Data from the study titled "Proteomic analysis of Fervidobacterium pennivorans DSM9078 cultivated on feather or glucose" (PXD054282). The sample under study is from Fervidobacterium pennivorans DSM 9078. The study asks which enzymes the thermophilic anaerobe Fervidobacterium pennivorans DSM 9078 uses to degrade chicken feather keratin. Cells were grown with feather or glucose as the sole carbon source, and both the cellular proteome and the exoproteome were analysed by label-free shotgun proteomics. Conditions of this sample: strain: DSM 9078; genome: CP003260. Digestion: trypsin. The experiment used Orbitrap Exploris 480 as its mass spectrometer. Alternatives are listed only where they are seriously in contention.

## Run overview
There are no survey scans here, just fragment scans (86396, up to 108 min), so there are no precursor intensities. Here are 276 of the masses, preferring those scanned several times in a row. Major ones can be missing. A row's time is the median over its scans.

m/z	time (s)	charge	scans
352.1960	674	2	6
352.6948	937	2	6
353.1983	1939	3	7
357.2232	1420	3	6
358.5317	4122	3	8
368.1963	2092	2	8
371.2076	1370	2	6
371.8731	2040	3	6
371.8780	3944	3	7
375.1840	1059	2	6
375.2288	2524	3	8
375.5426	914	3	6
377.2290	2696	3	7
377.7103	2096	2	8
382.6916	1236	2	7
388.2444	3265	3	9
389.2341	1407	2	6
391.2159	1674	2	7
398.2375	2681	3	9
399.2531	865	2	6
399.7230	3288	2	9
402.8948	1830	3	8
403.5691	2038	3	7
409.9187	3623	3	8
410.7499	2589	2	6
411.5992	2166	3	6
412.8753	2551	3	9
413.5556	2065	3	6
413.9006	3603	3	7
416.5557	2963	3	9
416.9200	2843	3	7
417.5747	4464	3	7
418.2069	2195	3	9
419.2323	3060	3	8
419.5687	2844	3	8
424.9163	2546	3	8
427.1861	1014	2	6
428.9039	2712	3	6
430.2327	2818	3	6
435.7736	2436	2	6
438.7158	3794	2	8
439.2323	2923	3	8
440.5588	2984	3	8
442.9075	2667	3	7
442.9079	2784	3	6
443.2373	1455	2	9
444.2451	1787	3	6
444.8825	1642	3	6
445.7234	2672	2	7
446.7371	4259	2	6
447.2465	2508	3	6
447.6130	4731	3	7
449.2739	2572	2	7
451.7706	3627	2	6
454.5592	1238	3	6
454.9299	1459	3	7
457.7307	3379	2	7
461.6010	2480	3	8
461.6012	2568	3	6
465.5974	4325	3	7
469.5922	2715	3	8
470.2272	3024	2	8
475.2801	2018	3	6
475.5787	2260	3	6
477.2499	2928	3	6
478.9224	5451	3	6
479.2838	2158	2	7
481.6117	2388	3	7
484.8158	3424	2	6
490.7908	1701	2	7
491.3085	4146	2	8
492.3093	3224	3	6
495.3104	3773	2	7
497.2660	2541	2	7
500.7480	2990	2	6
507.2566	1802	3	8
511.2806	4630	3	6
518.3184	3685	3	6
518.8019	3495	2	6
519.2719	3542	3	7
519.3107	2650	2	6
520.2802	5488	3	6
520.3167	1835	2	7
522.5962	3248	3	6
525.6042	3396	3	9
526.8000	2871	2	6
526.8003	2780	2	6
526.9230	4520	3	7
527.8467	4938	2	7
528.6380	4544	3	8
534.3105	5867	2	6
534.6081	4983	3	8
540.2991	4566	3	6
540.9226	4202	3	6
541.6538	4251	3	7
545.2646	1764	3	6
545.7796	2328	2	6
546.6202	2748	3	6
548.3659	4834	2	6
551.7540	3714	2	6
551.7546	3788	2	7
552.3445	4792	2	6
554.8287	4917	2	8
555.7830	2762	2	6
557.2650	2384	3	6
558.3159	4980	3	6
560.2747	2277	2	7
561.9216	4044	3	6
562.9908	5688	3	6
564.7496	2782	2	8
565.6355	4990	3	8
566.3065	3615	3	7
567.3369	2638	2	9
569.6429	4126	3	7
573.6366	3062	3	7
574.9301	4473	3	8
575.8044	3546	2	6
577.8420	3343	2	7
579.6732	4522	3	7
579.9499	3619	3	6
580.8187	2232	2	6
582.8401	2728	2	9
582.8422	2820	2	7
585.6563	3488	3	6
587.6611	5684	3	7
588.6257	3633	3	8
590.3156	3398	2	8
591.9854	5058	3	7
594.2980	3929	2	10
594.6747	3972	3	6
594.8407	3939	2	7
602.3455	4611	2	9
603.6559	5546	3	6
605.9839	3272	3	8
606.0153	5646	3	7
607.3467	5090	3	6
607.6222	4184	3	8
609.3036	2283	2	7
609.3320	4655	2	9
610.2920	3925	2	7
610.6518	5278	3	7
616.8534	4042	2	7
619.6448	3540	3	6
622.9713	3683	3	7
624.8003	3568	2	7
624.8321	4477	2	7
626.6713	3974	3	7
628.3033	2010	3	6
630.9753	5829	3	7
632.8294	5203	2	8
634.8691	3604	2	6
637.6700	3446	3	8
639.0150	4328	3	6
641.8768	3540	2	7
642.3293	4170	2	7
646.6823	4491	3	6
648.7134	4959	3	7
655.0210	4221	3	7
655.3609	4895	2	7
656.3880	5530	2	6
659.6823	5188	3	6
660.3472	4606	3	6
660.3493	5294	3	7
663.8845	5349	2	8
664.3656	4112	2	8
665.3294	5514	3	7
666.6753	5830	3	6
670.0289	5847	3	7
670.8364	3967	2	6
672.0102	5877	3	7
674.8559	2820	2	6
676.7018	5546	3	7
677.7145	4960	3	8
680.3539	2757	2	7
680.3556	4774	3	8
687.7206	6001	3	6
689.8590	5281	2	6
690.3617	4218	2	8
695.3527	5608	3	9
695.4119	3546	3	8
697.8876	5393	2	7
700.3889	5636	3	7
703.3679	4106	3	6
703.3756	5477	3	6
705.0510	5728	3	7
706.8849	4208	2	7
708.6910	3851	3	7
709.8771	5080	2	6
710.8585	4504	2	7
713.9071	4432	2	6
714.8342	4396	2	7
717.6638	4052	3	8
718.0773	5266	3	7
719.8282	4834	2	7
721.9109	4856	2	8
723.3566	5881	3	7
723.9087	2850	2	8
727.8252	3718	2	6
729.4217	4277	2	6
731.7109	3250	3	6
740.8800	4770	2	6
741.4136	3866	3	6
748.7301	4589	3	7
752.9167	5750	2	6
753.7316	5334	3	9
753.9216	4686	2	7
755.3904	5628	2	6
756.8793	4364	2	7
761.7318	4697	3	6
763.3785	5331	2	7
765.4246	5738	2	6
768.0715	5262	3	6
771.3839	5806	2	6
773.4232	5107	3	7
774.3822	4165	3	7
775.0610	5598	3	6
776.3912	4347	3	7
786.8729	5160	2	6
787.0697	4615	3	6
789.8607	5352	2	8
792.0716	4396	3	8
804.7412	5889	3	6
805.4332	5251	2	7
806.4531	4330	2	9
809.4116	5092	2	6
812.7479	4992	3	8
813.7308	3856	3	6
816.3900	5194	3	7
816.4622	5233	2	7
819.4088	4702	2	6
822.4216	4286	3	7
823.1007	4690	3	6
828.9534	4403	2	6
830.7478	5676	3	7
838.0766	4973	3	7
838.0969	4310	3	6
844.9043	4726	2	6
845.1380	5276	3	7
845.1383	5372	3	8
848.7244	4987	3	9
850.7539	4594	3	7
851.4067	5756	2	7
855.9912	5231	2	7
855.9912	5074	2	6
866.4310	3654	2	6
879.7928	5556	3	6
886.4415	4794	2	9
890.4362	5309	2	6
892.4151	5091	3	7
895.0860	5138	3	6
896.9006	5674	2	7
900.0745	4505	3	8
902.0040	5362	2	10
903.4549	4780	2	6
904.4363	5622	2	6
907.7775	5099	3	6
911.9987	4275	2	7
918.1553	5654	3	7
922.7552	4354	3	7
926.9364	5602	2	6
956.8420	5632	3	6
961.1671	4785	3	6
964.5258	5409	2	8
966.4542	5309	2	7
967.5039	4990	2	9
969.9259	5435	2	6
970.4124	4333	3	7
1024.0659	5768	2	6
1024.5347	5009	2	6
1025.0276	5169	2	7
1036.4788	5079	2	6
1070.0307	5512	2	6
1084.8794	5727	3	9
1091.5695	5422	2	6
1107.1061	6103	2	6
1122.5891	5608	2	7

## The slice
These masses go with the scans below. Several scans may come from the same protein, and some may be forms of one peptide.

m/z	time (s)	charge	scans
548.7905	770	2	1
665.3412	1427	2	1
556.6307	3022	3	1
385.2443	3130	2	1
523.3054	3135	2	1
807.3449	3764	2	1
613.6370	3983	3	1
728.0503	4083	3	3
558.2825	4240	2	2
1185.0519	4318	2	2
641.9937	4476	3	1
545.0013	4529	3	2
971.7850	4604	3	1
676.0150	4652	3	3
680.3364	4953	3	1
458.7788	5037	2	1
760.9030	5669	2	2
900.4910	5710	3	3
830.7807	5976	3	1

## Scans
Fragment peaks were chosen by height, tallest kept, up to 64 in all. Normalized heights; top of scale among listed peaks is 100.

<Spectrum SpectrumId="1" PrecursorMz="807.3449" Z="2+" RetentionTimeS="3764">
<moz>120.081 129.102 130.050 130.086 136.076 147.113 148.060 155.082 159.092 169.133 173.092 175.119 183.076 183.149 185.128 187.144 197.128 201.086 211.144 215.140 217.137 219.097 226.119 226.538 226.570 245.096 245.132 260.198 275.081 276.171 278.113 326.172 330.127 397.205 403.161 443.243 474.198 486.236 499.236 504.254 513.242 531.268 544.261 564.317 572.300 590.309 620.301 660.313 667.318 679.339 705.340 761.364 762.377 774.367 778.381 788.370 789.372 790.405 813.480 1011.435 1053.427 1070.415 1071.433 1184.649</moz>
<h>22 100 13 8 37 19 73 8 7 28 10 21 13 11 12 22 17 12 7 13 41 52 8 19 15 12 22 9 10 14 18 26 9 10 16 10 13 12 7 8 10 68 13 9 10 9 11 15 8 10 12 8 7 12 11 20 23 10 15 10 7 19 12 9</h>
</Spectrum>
Labelled peaks: y1 +E 148.06, y2 +A 219.10, y5 +PVE 544.26, b2 +MI 245.13, b6 667.32, y1-H2O 130.05, y2-H2O 201.09, y3-H2O 330.13, b5-H2O 486.24, a2 217.14, PVE internal 326.17, PVEA internal 397.21, immonium Y 136.08
Putative IDs:
1. MISTAYEC[+57.0215]NPVEAE (confidence 90%)

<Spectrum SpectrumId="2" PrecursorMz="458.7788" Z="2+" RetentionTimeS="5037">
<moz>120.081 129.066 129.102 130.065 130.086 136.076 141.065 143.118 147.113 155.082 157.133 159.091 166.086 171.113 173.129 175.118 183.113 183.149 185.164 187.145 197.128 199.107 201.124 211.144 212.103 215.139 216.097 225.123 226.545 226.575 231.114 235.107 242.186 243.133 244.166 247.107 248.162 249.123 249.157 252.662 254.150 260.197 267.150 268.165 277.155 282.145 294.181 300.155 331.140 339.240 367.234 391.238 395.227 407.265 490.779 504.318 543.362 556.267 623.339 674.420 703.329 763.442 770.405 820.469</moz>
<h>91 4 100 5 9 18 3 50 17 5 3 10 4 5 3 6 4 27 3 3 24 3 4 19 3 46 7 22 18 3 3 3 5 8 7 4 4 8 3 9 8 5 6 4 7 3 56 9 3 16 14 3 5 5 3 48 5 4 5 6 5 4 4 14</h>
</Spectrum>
Labelled peaks: y1 +F 166.09, y2 +K 294.18, y3 +I 407.27, y4 +P 504.32, y4++ 252.66, y6 +GI 674.42, b2 +EL 243.13, b3 +G 300.16, y2-NH3 277.16, b2-H2O 225.12, b3-H2O 282.15, b4-H2O 395.23, b7-H2O++ 367.23, a2 215.14, LG-CO internal 143.12, LG internal 171.11, IP-CO internal 183.15, IP internal 211.14, IK internal 242.19, GIP internal 268.17, PIK internal 339.24, immonium F 120.08
Putative IDs:
1. ELGIPIKF (confidence 99%)

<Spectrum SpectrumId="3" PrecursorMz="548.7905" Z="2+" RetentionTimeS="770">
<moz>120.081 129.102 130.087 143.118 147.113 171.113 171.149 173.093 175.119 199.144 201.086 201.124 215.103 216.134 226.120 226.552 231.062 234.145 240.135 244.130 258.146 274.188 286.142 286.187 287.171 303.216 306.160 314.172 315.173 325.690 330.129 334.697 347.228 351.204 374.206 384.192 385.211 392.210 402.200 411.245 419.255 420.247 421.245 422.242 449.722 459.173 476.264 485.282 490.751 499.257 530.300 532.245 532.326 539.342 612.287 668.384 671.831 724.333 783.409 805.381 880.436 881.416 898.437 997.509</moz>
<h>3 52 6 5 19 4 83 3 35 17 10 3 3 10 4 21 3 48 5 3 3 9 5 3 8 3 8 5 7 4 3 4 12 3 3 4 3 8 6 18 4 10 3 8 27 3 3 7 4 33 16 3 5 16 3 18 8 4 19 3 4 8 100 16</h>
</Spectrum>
Labelled peaks: y1 +R 175.12, y2 +V 274.19, y3 +H 411.25, y4 +K 539.34, y5 +E 668.38, y5++ 334.70, y6 +D 783.41, y6++ 392.21, y7 +D 898.44, y7++ 449.72, y8 +V 997.51, y8++ 499.26, b2 +VV 199.14, b3 +D 314.17, y5-H2O++ 325.69, y7-H2O 880.44, y7-NH3 881.42, b7-H2O 805.38, a2 171.15, VD internal 215.10, DD internal 231.06, EK-H2O internal 240.14, EK internal 258.15, VDD internal 330.13, VDDE internal 459.17
Putative IDs:
1. VVDDEKHVR (confidence 99%)

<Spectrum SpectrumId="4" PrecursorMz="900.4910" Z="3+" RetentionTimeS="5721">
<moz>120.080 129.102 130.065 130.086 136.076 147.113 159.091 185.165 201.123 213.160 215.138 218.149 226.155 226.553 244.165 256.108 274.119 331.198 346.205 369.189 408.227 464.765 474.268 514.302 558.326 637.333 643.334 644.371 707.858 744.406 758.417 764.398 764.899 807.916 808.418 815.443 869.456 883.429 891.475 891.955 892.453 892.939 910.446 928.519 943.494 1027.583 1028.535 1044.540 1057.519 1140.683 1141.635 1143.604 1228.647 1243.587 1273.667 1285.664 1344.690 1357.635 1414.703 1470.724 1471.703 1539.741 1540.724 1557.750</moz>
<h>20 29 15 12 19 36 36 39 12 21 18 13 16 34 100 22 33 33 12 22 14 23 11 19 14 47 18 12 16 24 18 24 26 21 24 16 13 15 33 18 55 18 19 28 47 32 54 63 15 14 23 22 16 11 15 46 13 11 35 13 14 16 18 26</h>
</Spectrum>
Labelled peaks: y1 +K 147.11, y2 +A 218.15, y3 +Q 346.21, y4 +Q 474.27, y6 +GL 644.37, y7 +N 758.42, y9 +GQ 943.49, y10 +T 1044.54, y11 +V 1143.60, b2 +LV 213.16, b8 815.44, b8++ 408.23, b10 +VL 1027.58, b10++ 514.30, b11 +L 1140.68, b20++ 1028.54, y1-H2O 129.10, y1-NH3 130.09, y2-NH3 201.12, y8-NH3 869.46, a2 185.17
Putative IDs:
1. LVPAAPHEVLLVMDAVTGQNGLQQAK (confidence 90%)
2. LVPAAPHELVLVMDAVTGQNGLQQAK (confidence 5%)
The peaks leave doubt about the order of one residue pair.

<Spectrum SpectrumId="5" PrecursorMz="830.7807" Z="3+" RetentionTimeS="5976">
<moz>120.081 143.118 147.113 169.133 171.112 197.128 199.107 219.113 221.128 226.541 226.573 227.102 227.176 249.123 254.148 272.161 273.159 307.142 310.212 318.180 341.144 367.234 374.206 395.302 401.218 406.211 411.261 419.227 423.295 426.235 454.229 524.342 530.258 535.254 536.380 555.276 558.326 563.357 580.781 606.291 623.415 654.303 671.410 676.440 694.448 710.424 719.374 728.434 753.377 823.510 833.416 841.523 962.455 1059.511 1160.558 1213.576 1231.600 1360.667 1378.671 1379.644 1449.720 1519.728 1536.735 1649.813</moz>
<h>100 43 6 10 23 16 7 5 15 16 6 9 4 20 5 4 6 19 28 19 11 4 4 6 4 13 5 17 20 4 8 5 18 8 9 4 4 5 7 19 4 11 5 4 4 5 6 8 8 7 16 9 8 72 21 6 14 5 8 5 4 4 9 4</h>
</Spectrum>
Labelled peaks: y1 +K 147.11, y2 +C[+57.0215] 307.14, y3 +V 406.21, y4 +E 535.25, y5 +A 606.29, y6 +I 719.37, y7 +N 833.42, y8 +E 962.46, y9 +P 1059.51, y9++ 530.26, y10 +T 1160.56, y10++ 580.78, y11 +A 1231.60, y12 +F 1378.67, y14 +SA 1536.74, y15 +I 1649.81, b2 +GI 171.11, b3 +F 318.18, b4 +T 419.23, b7 +PVL 728.43, b8 +I 841.52, y11-H2O 1213.58, y12-H2O 1360.67, b4-H2O 401.22, b7-H2O 710.42, b8-H2O 823.51, a2 143.12, PV-CO internal 169.13, PV internal 197.13, TP internal 199.11, AF internal 219.11, FT-CO internal 221.13, PE internal 227.10, LI internal 227.18, FT internal 249.12, ISA-H2O internal 254.15, ISA internal 272.16, PVL internal 310.21, PEN internal 341.14, TPVL internal 411.26, PVLI internal 423.30, PENI internal 454.23, PVLII internal 536.38, PVLIIS internal 623.42, PENIAE internal 654.30, immonium F 120.08
Putative IDs:
1. GIFTPVLIISAFATPENIAEVC[+57.0215]K (confidence 99%)

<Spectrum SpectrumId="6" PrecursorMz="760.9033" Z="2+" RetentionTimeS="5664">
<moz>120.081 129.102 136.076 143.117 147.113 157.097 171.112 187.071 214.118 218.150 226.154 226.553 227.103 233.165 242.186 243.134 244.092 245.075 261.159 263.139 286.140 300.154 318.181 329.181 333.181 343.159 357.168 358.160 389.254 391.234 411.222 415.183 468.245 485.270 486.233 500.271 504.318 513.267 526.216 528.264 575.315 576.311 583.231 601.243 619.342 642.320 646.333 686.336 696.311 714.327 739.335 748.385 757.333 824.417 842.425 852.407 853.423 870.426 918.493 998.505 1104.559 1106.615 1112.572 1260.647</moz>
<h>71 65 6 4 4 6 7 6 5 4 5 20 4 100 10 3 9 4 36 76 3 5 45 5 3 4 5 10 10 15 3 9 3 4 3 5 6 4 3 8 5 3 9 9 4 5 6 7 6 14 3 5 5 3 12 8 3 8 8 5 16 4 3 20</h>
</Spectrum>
Labelled peaks: y2 +PF 263.14, y3 +K 391.23, y4 +L 504.32, y5 +D 619.34, y6 +E 748.39, y8 +GI 918.49, y10 +GE 1104.56, y12 +GV 1260.65, b2 +FI 261.16, b3 +G 318.18, b7-H2O 642.32, a2 233.17, GV-CO internal 129.10, IG-CO internal 143.12, GV internal 157.10, IG internal 171.11, GE internal 187.07, GVG internal 214.12, KP internal 226.15, LK internal 242.19, IE internal 243.13, GEG internal 244.09, ED internal 245.08, VGE internal 286.14, EGI internal 300.15, GVGE internal 343.16, IED internal 358.16, GIED internal 415.18, immonium F 120.08
Putative IDs:
1. FIGVGEGIEDLKPF (confidence 99%)

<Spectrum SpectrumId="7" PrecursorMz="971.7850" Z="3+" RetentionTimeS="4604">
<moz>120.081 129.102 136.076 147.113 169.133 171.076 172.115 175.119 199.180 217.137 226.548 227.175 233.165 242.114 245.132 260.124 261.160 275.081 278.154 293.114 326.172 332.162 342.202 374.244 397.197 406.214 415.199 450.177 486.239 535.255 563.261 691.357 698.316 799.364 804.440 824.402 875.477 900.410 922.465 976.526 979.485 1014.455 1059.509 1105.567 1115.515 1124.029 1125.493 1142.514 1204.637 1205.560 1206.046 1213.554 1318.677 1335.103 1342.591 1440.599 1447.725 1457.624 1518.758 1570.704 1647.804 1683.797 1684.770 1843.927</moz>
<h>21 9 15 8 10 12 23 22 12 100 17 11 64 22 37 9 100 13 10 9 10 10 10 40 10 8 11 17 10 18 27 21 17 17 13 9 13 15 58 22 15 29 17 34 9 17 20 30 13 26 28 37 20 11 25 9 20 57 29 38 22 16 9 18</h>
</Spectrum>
Against scan 1, the neutral mass is about 1299.66 Da heavier. The peaks in common include scan 1's b2. Moved by the same mass: that scan's y1 to 1447.73 (y12 here), y2 to 1518.76 (y13 here), y5 to 1843.93 (y16 here).
Labelled peaks: y1 +R 175.12, y3 +C[+57.0215]D 450.18, y4 +L 563.26, y5 +K 691.36, y6 +L 804.44, y7 +A 875.48, y8 +T 976.53, y9 +E 1105.57, y10 +V 1204.64, y11 +N 1318.68, y12 +E 1447.73, y13 +A 1518.76, y14 +E 1647.80, y14++ 824.40, y16 +PV 1843.93, y16++ 922.47, y17++ +N 979.49, y18++ +C[+57.0215] 1059.51, y19++ +E 1124.03, y20++ +Y 1205.56, y23++ +STA 1335.10, b2 +MI 245.13, b3 +S 332.16, y19-NH3++ 1115.52, b4-H2O 415.20, b5-H2O 486.24, a2 217.14, STA-H2O internal 242.11, STA internal 260.12, C[+57.0215]N internal 275.08, YE internal 293.11, PVE internal 326.17, immonium Y 136.08
Putative IDs:
1. MISTAYEC[+57.0215]NPVEAENVETALKLC[+57.0215]DR (confidence 99%)

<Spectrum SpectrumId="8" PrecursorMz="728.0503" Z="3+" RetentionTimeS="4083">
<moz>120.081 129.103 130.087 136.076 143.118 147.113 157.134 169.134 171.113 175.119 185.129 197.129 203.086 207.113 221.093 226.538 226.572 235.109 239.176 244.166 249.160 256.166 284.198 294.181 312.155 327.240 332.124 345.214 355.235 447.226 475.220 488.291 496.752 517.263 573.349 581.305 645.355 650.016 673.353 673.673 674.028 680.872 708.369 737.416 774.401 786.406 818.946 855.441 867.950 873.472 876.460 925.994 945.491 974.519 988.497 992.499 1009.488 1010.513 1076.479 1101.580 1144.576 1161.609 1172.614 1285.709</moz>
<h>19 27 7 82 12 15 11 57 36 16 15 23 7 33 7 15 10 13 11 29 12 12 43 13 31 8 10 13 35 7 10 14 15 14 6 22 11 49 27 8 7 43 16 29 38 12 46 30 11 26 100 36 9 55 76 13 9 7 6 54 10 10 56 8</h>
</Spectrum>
Labelled peaks: y1 +R 175.12, y4 +ELR 573.35, y9 1161.61, y9++ 581.31, y10++ +K 645.36, y11++ +A 680.87, y12++ +L 737.42, y13++ +Y 818.95, y14++ +D 876.46, y15++ +V 925.99, y16++ +P 974.52, y16+++ 650.02, b2 +YA 235.11, y9-NH3 1144.58, y14-NH3++ 867.95, a2 207.11, PVD internal 312.16, PVDY internal 475.22, immonium F 120.08, immonium Y 136.08
Putative IDs:
1. YAPVDYLAKPFTQDELRR (confidence 99%)
Looks chimeric with: YGM[+15.9949]ELHDLTIHFANTQFK [z=3] - y1 147.11, b2 221.09, y2 294.18, y6 708.37, y7 855.44, y8 992.50, b9 1076.48

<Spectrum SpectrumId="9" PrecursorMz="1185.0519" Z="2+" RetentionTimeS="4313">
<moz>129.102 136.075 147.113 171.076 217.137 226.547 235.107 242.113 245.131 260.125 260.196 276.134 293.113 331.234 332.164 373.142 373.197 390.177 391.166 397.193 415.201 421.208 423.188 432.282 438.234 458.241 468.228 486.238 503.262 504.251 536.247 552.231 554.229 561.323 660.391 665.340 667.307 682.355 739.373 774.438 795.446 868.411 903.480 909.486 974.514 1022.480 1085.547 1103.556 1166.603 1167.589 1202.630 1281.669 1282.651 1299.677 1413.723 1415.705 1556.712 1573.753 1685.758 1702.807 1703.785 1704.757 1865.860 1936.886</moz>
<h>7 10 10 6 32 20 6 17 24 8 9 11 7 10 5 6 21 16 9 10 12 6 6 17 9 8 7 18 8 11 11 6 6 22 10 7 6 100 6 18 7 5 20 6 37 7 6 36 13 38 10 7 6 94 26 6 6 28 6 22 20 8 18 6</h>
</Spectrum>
Compared with scan 7, the neutral mass is about 544.24 Da lighter. Recurring here: that scan's b2 and b3. Moved by the same mass: that scan's y5 to 147.11 (y1 here), y6 to 260.20 (y2 here), y7 to 331.23 (y3 here), y8 to 432.28 (y4 here), y9 to 561.32 (y5 here).
Labelled peaks: y1 +K 147.11, y2 +L 260.20, y3 +A 331.23, y4 +T 432.28, y5 +E 561.32, y6 +V 660.39, y7 +N 774.44, y8 +E 903.48, y9 +A 974.51, y10 +E 1103.56, y11 +V 1202.63, y12 +P 1299.68, y13 +N 1413.72, y14 +C[+57.0215] 1573.75, y15 +E 1702.81, y16 +Y 1865.86, y17 +A 1936.89, b2 +MI 245.13, b3 +S 332.16, b5 +TA 504.25, b6 +Y 667.31, y1-H2O 129.10, y10-H2O 1085.55, y12-H2O 1281.67, y12-NH3 1282.65, y14-NH3 1556.71, y15-NH3 1685.76, b4-H2O 415.20, b5-H2O 486.24, a2 217.14, AY internal 235.11, STA-H2O internal 242.11, STA internal 260.13, YE internal 293.11, STAY internal 423.19, immonium Y 136.08
Putative IDs:
1. MISTAYEC[+57.0215]NPVEAENVETALK (confidence 99%)

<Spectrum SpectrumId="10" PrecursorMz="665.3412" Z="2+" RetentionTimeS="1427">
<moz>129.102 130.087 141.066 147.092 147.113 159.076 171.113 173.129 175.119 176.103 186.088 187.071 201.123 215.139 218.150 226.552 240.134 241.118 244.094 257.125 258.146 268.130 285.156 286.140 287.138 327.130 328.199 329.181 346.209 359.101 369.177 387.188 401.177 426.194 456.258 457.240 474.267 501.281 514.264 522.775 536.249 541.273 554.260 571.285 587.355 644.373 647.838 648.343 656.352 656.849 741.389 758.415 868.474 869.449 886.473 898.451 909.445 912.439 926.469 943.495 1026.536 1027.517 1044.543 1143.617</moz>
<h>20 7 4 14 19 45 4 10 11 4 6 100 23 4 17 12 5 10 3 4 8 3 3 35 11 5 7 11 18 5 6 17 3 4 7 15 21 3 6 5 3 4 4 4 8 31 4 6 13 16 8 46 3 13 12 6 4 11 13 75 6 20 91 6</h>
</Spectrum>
Compared with scan 4, the neutral mass is about 1369.78 Da lighter. Recurring here: scan 4's y2, y3, y4, y6, y7, y9, y10 and y11.
Labelled peaks: y1 +K 147.11, y2 +A 218.15, y3 +Q 346.21, y4 +Q 474.27, y5 +L 587.36, y6 +G 644.37, y7 +N 758.42, y8 +Q 886.47, y9 +G 943.50, y10 +T 1044.54, y10++ 522.78, y11 +V 1143.62, b2 +DA 187.07, b3 +V 286.14, b4 +T 387.19, y1-H2O 129.10, y1-NH3 130.09, y2-NH3 201.12, y3-H2O 328.20, y3-NH3 329.18, y4-H2O 456.26, y4-NH3 457.24, y7-NH3 741.39, y8-NH3 869.45, y9-NH3 926.47, y10-H2O 1026.54, y10-NH3 1027.52, y10-NH3++ 514.26, b3-H2O 268.13, b4-H2O 369.18, b5-H2O 426.19, b6-H2O 554.26, a2 159.08, a3 258.15, AV internal 171.11, GQ internal 186.09, QQ internal 257.13, NGL internal 285.16, TGQ internal 287.14, TGQN internal 401.18
Putative IDs:
1. DAVTGQNGLQQAK (confidence 99%)

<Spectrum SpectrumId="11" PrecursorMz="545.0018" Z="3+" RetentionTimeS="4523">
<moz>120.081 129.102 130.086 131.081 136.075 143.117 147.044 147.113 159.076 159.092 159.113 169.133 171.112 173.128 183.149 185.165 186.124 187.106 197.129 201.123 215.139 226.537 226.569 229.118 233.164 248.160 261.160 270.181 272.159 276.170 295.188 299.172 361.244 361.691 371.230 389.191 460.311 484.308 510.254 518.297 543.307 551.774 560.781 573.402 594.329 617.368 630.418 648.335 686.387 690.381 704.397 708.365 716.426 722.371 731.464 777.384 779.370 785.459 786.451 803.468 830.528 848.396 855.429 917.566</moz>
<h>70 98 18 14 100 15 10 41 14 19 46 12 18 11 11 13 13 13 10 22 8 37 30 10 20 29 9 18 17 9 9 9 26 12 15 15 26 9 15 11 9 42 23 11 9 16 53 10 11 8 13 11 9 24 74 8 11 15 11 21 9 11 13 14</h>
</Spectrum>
Labelled peaks: y1 +K 147.11, y2 +T 248.16, y3 +L 361.24, y4 +V 460.31, y5 +I 573.40, y6 +G 630.42, y7 +T 731.46, y8 +V 830.53, y9 +S 917.57, b2 +IF 261.16, b4 +KE 518.30, b5 +V 617.37, b6 +V 716.43, b7 +S 803.47, y1-H2O 129.10, y1-NH3 130.09, b3-H2O++ 186.12, b7-H2O 785.46, a2 233.16, GIV internal 270.18, TGI internal 272.16, VTGI internal 371.23, immonium F 120.08
Putative IDs:
1. IFKEVVSVTGIVLTK (confidence 99%)

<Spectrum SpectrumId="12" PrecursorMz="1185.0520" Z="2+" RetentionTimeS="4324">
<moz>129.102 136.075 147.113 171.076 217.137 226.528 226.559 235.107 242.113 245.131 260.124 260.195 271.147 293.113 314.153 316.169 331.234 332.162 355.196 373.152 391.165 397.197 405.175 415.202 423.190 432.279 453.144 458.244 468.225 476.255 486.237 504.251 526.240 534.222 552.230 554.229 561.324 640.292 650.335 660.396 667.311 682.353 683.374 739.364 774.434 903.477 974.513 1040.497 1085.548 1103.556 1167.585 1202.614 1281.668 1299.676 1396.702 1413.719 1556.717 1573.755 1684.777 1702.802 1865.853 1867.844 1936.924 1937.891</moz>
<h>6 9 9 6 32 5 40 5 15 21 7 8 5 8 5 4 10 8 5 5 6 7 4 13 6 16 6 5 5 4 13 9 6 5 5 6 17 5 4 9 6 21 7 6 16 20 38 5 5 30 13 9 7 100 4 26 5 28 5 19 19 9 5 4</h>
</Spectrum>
Same precursor as scan 9 and at about the same time. The peaks in common include that scan's y9, y10, y11, y12, y13, y14, y15 and y16.
Labelled peaks: y1 +K 147.11, y2 +L 260.20, y3 +A 331.23, y4 +T 432.28, y5 +E 561.32, y6 +V 660.40, y7 +N 774.43, y8 +E 903.48, y9 +A 974.51, y10 +E 1103.56, y11 +V 1202.61, y12 +P 1299.68, y13 +N 1413.72, y14 +C[+57.0215] 1573.76, y15 +E 1702.80, y16 +Y 1865.85, b2 +MI 245.13, b3 +S 332.16, b5 +TA 504.25, b6 +Y 667.31, y1-H2O 129.10, y10-H2O 1085.55, y12-H2O 1281.67, y13-NH3 1396.70, y14-NH3 1556.72, y15-H2O 1684.78, b3-H2O 314.15, b4-H2O 415.20, b5-H2O 486.24, a2 217.14, a5 476.26, AY internal 235.11, STA-H2O internal 242.11, STA internal 260.12, YE internal 293.11, STAY internal 423.19, YEC[+57.0215] internal 453.14, PVEAEN internal 640.29, immonium Y 136.08
Putative IDs:
1. MISTAYEC[+57.0215]NPVEAENVETALK (confidence 99%)

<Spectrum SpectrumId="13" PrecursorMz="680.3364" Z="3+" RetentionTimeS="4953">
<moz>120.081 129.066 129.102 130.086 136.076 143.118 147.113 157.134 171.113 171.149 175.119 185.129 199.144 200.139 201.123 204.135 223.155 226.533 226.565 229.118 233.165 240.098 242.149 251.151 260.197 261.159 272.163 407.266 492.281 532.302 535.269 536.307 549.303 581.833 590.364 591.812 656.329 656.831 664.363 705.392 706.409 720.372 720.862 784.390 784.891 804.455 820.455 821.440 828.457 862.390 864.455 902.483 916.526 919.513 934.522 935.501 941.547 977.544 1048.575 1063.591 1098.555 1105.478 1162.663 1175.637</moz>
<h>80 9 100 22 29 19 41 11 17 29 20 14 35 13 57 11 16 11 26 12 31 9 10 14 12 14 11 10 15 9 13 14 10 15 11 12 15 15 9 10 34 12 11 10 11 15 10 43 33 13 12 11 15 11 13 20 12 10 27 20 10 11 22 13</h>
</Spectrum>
Labelled peaks: y1 +K 147.11, y2 +I 260.20, y3 +F 407.27, y3++ 204.14, y4 +E 536.31, y6 +GI 706.41, y7 +D 821.44, y8 +L 934.52, y9 +N 1048.58, b2 +DI 229.12, b7 862.39, b9 +EN 1105.48, y1-H2O 129.10, y1-NH3 130.09, a2 201.12, immonium F 120.08
Putative IDs:
1. DIKFENDENLDGIEFIK (confidence 99%)

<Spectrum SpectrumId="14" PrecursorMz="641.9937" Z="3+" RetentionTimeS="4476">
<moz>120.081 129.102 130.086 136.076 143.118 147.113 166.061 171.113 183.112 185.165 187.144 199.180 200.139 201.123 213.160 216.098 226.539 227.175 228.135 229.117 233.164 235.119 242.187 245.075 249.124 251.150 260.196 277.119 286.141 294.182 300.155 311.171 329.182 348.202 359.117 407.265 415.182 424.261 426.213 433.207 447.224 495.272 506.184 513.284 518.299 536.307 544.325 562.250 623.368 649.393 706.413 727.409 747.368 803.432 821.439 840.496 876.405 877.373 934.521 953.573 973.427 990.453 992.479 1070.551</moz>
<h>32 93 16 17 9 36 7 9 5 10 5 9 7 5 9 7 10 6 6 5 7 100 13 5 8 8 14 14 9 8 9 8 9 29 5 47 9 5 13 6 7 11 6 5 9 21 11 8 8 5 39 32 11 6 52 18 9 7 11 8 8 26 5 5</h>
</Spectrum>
Against scan 13, this peptide measures about 115.03 Da lighter. Shared peaks include that scan's y1, y2, y3, y4, y6, y7 and y8. Moved by the same mass: that scan's b7 to 747.37 (b6 here), b9 to 990.45 (b8 here).
Labelled peaks: y1 +K 147.11, y2 +I 260.20, y3 +F 407.27, y4 +E 536.31, y5 +I 649.39, y6 +G 706.41, y7 +D 821.44, y8 +L 934.52, b2 +IK 242.19, b4 +FE 518.30, b6 +ND 747.37, b7 +E 876.41, b8 +N 990.45, y1-H2O 129.10, y1-NH3 130.09, y7-H2O 803.43, b8-NH3 973.43, LDG internal 286.14, GIE internal 300.16, END internal 359.12, DGIE internal 415.18, GIEF internal 447.22, FEND internal 506.18, immonium F 120.08
Putative IDs:
1. IKFENDENLDGIEFIK (confidence 99%)

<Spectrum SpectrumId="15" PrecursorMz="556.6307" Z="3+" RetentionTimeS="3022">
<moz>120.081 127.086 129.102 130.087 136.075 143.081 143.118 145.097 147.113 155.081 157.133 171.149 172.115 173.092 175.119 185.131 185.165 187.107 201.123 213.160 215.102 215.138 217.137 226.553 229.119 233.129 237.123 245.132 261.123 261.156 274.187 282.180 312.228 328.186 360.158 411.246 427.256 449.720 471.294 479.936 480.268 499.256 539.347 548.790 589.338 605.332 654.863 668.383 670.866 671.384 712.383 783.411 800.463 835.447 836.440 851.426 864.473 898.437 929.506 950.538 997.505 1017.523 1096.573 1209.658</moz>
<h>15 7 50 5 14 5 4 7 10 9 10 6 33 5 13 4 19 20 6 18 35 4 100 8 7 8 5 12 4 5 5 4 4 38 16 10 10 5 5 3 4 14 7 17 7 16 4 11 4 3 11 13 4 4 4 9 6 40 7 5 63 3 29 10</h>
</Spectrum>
Against scan 3, the neutral mass is about 571.30 Da heavier. The peaks in common include that scan's y2, y3, y5, y6, y7, y7++, y8 and y8++.
Labelled peaks: y1 +R 175.12, y2 +V 274.19, y3 +H 411.25, y5 +EK 668.38, y6 +D 783.41, y7 +D 898.44, y7++ 449.72, y8 +V 997.51, y8++ 499.26, y9 +V 1096.57, y9++ 548.79, y10 +L 1209.66, y10++ 605.33, y11++ +V 654.86, y12++ +D 712.38, b2 +MI 245.13, b3 +D 360.16, b6 +VLV 671.38, a2 217.14, VL-CO internal 185.17, DV-CO internal 187.11, ID-CO internal 201.12, VL internal 213.16, DV internal 215.10, ID internal 229.12, VLV internal 312.23, IDV internal 328.19, DVLV internal 427.26
Putative IDs:
1. MIDVLVVDDEKHVR (confidence 99%)

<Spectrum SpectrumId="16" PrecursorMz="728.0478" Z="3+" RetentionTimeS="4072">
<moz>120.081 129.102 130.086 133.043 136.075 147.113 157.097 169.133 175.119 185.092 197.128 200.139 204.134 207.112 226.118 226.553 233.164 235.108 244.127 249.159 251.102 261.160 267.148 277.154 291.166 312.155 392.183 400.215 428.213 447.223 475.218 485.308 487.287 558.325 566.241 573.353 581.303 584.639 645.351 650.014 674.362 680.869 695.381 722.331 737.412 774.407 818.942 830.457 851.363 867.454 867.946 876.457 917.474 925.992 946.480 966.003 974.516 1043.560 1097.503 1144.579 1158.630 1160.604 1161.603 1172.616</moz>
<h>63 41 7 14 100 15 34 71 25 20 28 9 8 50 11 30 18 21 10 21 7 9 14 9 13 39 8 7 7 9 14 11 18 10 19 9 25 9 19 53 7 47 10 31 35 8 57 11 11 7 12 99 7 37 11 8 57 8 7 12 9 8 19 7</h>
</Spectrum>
The same precursor as scan 8 and at about the same time. Shared peaks include scan 8's y10++, y11++, y12++, y13++, y14++, y15++, y16++ and y16+++.
Labelled peaks: y1 +R 175.12, y7 917.47, y9 +PF 1161.60, y9++ 581.30, y10++ +K 645.35, y11++ +A 680.87, y12++ +L 737.41, y13++ +Y 818.94, y14++ +D 876.46, y15++ +V 925.99, y16++ +P 974.52, y16+++ 650.01, b2 +YA 235.11, y9-NH3 1144.58, y14-H2O++ 867.45, y14-NH3++ 867.95, y16-NH3++ 966.00, a2 207.11, PV-CO internal 169.13, PV internal 197.13, AK internal 200.14, YL-CO internal 249.16, YL internal 277.15, PVD internal 312.16, DYL internal 392.18, PVDY internal 475.22, immonium F 120.08, immonium Y 136.08
Putative IDs:
1. YAPVDYLAKPFTQDELRR (confidence 99%)
Looks chimeric with: FLYLHGVIDNC[+57.0215]EGVC[+57.0215]C[+57.0215]VK [z=3] - y1 147.11, b2 261.16, y4 566.24, b5 674.36, y6 722.33, b7 830.46, b10 1172.62

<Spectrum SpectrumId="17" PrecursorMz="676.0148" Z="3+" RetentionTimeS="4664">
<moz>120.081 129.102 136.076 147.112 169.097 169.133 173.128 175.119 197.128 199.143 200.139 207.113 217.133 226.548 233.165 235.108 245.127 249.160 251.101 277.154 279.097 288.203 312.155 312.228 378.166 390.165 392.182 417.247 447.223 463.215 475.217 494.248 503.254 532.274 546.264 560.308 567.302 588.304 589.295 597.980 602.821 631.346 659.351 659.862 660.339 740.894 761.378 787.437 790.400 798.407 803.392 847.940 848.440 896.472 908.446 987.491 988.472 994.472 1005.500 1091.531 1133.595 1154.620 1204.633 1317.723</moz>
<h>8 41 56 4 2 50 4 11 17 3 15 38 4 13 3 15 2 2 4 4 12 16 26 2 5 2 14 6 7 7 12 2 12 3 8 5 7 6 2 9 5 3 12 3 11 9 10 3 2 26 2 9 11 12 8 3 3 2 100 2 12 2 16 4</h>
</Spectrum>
Relative to scan 16, this peptide measures about 156.10 Da lighter. The peaks in common include scan 16's b2 and y1. Shifted by that mass, divided by the ion's charge: that scan's y7 to 761.38 (y6 here), y9 to 1005.50 (y8 here), y9++ to 503.25 (y8++ here), y10++ to 567.30 (y9++ here), y11++ to 602.82 (y10++ here).
Labelled peaks: y1 +R 175.12, y2 +L 288.20, y3 +E 417.25, y4 +D 532.27, y5 +Q 660.34, y6 +T 761.38, y7 +F 908.45, y8 +P 1005.50, y8++ 503.25, y9 +K 1133.60, y9++ 567.30, y10 +A 1204.63, y10++ 602.82, y11 +L 1317.72, y12++ +Y 740.89, y13++ +D 798.41, y14++ +V 847.94, y15++ +P 896.47, y15+++ 597.98, b2 +YA 235.11, y8-H2O 987.49, y8-NH3 988.47, y8-H2O++ 494.25, a2 207.11, AP internal 169.10, PV-CO internal 169.13, PV internal 197.13, AK internal 200.14, PF-CO internal 217.13, PF internal 245.13, YL-CO internal 249.16, DY-CO internal 251.10, YL internal 277.15, DY internal 279.10, PVD internal 312.16, VDY internal 378.17, DYL internal 392.18, DYLA internal 463.22, PVDY internal 475.22, PVDYL internal 588.30, immonium F 120.08, immonium Y 136.08, y14++ iso1 848.44
Putative IDs:
1. YAPVDYLAKPFTQDELR (confidence 99%)

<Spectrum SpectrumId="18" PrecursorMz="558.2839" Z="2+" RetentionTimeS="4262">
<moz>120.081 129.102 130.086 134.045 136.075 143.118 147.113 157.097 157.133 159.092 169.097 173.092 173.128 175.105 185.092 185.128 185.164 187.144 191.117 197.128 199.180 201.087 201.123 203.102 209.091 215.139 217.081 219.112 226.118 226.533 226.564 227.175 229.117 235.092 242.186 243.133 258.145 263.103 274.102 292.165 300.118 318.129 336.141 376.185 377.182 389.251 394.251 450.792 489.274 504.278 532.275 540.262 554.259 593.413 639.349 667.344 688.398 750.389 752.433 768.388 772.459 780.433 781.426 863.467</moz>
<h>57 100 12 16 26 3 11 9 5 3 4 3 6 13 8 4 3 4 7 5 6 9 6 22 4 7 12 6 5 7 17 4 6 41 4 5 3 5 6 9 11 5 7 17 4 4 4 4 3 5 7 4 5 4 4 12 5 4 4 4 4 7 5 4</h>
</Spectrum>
Labelled peaks: y1 +D 134.05, y2 +T 235.09, y3 +T 336.14, b2 +YK 292.17, b4 +FD 554.26, b5 +L 667.34, b6 +I 780.43, y2-H2O 217.08, y3-H2O 318.13, b7-H2O 863.47, a5 639.35, a6 752.43, FDL internal 376.19, FDLI internal 489.27, KFDL internal 504.28, immonium F 120.08, immonium Y 136.08
Putative IDs:
1. YKFDLITTD (confidence 99%)

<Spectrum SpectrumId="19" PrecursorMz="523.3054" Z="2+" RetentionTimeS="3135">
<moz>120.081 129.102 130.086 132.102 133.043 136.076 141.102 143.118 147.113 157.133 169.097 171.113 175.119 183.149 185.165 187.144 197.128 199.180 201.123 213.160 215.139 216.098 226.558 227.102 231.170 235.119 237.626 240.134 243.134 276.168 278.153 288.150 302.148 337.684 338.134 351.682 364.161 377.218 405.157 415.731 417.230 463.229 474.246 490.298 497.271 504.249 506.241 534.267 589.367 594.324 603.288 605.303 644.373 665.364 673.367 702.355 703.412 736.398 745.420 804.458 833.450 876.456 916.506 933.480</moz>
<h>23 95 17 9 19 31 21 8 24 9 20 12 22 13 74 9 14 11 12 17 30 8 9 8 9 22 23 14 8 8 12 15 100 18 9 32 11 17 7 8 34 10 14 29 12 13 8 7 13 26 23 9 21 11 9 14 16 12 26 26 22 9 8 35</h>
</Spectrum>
Labelled peaks: y1 +L 132.10, y2 +V 231.17, y4 +HE 497.27, y5 +P 594.32, y6 +A 665.36, y7 +A 736.40, y8 +P 833.45, y8++ 417.23, b2 +LV 213.16, a2 185.17
Putative IDs:
1. LVPAAPHEVL (confidence 99%)

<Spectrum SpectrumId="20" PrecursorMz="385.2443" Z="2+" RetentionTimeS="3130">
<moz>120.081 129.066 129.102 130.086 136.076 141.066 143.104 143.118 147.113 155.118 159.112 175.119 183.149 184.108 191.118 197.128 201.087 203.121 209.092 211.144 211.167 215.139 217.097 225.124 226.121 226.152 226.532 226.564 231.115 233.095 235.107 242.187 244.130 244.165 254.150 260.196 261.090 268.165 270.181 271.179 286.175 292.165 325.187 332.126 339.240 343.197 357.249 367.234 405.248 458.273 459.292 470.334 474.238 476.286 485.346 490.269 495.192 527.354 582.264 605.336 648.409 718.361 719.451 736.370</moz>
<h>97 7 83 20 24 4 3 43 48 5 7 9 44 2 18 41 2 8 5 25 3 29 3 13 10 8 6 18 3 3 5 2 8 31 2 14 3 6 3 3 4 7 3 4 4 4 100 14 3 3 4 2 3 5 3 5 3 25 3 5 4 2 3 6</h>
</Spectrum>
Relative to scan 2, this peptide measures about 147.07 Da lighter. Moved by the same mass: scan 2's y2 to 147.11 (y1 here), y3 to 260.20 (y2 here), y4 to 357.25 (y3 here), y6 to 527.35 (y5 here).
Labelled peaks: y1 +K 147.11, y2 +I 260.20, y3 +P 357.25, y4 +I 470.33, y5 +G 527.35, y1-H2O 129.10, y1-NH3 130.09, y2-H2O 242.19, y3-H2O 339.24, b2-H2O 225.12, a2 215.14, GIP internal 268.17
Putative IDs:
1. ELGIPIK (confidence 95%)

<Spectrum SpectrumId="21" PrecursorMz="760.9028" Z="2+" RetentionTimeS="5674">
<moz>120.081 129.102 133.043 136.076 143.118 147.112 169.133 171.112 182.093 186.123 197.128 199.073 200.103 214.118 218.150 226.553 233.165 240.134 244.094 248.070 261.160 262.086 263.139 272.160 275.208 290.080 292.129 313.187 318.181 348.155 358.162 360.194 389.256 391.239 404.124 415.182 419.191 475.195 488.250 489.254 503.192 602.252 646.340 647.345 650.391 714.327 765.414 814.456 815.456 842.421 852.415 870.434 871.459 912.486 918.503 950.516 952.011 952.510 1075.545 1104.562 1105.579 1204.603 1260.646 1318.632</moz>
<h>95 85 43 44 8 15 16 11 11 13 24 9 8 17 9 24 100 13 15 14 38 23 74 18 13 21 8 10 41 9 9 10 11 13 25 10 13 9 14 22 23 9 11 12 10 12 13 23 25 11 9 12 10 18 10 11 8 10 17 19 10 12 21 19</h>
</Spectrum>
The same precursor as scan 6 and at about the same time. The peaks in common include that scan's b2, b3, y2, y10 and y12.
Labelled peaks: y2 +PF 263.14, y10 1104.56, y12 +GV 1260.65, b2 +FI 261.16, b3 +G 318.18, a2 233.17, GVG internal 214.12, GEG internal 244.09, IED internal 358.16, GIED internal 415.18, immonium F 120.08
Putative IDs:
1. FIGVGEGIEDLKPF (confidence 85%)

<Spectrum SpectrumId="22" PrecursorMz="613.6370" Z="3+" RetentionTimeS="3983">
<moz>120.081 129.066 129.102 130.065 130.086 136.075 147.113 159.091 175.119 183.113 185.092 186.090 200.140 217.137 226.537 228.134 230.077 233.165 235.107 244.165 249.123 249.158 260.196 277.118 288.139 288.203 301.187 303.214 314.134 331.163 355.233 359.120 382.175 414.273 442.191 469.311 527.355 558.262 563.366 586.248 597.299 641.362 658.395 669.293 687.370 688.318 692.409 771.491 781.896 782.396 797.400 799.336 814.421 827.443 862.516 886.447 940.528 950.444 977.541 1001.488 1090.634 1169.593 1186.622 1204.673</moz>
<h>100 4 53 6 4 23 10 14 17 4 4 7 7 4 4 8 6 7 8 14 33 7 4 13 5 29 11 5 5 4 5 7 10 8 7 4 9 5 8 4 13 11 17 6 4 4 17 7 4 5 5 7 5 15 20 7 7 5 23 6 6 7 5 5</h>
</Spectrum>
Labelled peaks: y1 +R 175.12, y2 +K 303.21, y4 +FI 563.37, y5 +E 692.41, y7 +GI 862.52, y8 +D 977.54, y9 +L 1090.63, y10 +N 1204.67, y13++ +NDE 781.90, b2 +FE 277.12, y3-NH3++ 200.14, a2 249.12, END internal 359.12, immonium F 120.08, y13++ iso1 782.40
Putative IDs:
1. FENDENLDGIEFIKR (confidence 99%)

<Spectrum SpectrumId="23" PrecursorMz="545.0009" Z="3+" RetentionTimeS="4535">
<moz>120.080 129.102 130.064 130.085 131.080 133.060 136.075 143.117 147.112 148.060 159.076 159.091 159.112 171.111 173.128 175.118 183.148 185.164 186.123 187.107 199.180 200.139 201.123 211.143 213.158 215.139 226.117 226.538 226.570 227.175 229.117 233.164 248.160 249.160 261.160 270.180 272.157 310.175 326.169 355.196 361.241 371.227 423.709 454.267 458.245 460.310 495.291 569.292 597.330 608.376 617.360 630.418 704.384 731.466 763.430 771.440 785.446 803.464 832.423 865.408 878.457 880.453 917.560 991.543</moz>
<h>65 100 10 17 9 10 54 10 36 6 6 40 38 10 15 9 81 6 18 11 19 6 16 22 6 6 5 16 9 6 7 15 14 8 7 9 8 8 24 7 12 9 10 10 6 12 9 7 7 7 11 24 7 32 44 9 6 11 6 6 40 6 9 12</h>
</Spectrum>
Same precursor as scan 11 and at about the same time. The peaks in common include that scan's b7, y1, y2, y3, y4, y6, y7 and y9.
Labelled peaks: y1 +K 147.11, y2 +T 248.16, y3 +L 361.24, y4 +V 460.31, y6 +GI 630.42, y7 +T 731.47, y9 +SV 917.56, b2 +IF 261.16, b5 +KEV 617.36, b7 +VS 803.46, y1-H2O 129.10, y1-NH3 130.09, b3-H2O++ 186.12, b7-H2O 785.45, a2 233.16, GIV internal 270.18, TGI internal 272.16, VTGI internal 371.23, immonium F 120.08
Putative IDs:
1. IFKEVVSVTGIVLTK (confidence 99%)

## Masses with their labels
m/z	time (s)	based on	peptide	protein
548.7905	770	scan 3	VVDDEKHVR	Response regulator with CheY-like receiver, AAA-type ATPase, and DNA-binding domains (H9UER1)
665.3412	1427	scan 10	DAVTGQNGLQQAK	ftsY
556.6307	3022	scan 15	MIDVLVVDDEKHVR	Response regulator with CheY-like receiver, AAA-type ATPase, and DNA-binding domains (H9UER1)
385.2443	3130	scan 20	ELGIPIK	ftsY
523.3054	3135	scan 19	LVPAAPHEVL	ftsY
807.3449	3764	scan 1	MISTAYEC[+57.0215]NPVEAE	Response regulator with CheY-like receiver, AAA-type ATPase, and DNA-binding domains (H9UER1)
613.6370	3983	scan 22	FENDENLDGIEFIKR	Response regulator with CheY-like receiver, AAA-type ATPase, and DNA-binding domains (H9UER1)
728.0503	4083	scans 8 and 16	YAPVDYLAKPFTQDELRR	Response regulator with CheY-like receiver, AAA-type ATPase, and DNA-binding domains (H9UER1)
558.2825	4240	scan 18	YKFDLITTD	Response regulator with CheY-like receiver, AAA-type ATPase, and DNA-binding domains (H9UER1)
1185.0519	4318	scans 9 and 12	MISTAYEC[+57.0215]NPVEAENVETALK	Response regulator with CheY-like receiver, AAA-type ATPase, and DNA-binding domains (H9UER1)
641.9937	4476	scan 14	IKFENDENLDGIEFIK	Response regulator with CheY-like receiver, AAA-type ATPase, and DNA-binding domains (H9UER1)
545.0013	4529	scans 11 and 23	IFKEVVSVTGIVLTK	ftsY
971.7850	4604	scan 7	MISTAYEC[+57.0215]NPVEAENVETALKLC[+57.0215]DR	Response regulator with CheY-like receiver, AAA-type ATPase, and DNA-binding domains (H9UER1)
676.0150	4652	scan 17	YAPVDYLAKPFTQDELR	Response regulator with CheY-like receiver, AAA-type ATPase, and DNA-binding domains (H9UER1)
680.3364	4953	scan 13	DIKFENDENLDGIEFIK	Response regulator with CheY-like receiver, AAA-type ATPase, and DNA-binding domains (H9UER1)
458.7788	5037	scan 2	ELGIPIKF	ftsY
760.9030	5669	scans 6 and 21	FIGVGEGIEDLKPF	ftsY
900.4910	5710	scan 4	LVPAAPHEVLLVMDAVTGQNGLQQAK	ftsY
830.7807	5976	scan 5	GIFTPVLIISAFATPENIAEVC[+57.0215]K	Response regulator with CheY-like receiver, AAA-type ATPase, and DNA-binding domains (H9UER1)

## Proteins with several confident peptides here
- Scans 1, 3, 5, 7, 8, 9, 12, 13, 14, 15, 16, 17, 18 and 22: 12 peptides of Response regulator with CheY-like receiver, AAA-type ATPase, and DNA-binding domains (Ferpe_1955, H9UER1). These scans cover residues 1-14, 20-70 and 75-115 of its 210 residues.
- Scans 2, 4, 6, 10, 11, 19, 20, 21 and 23: 7 peptides of Signal recognition particle receptor FtsY (ftsY, H9UEZ5). These scans cover residues 207-247 and 263-283 of its 306 residues.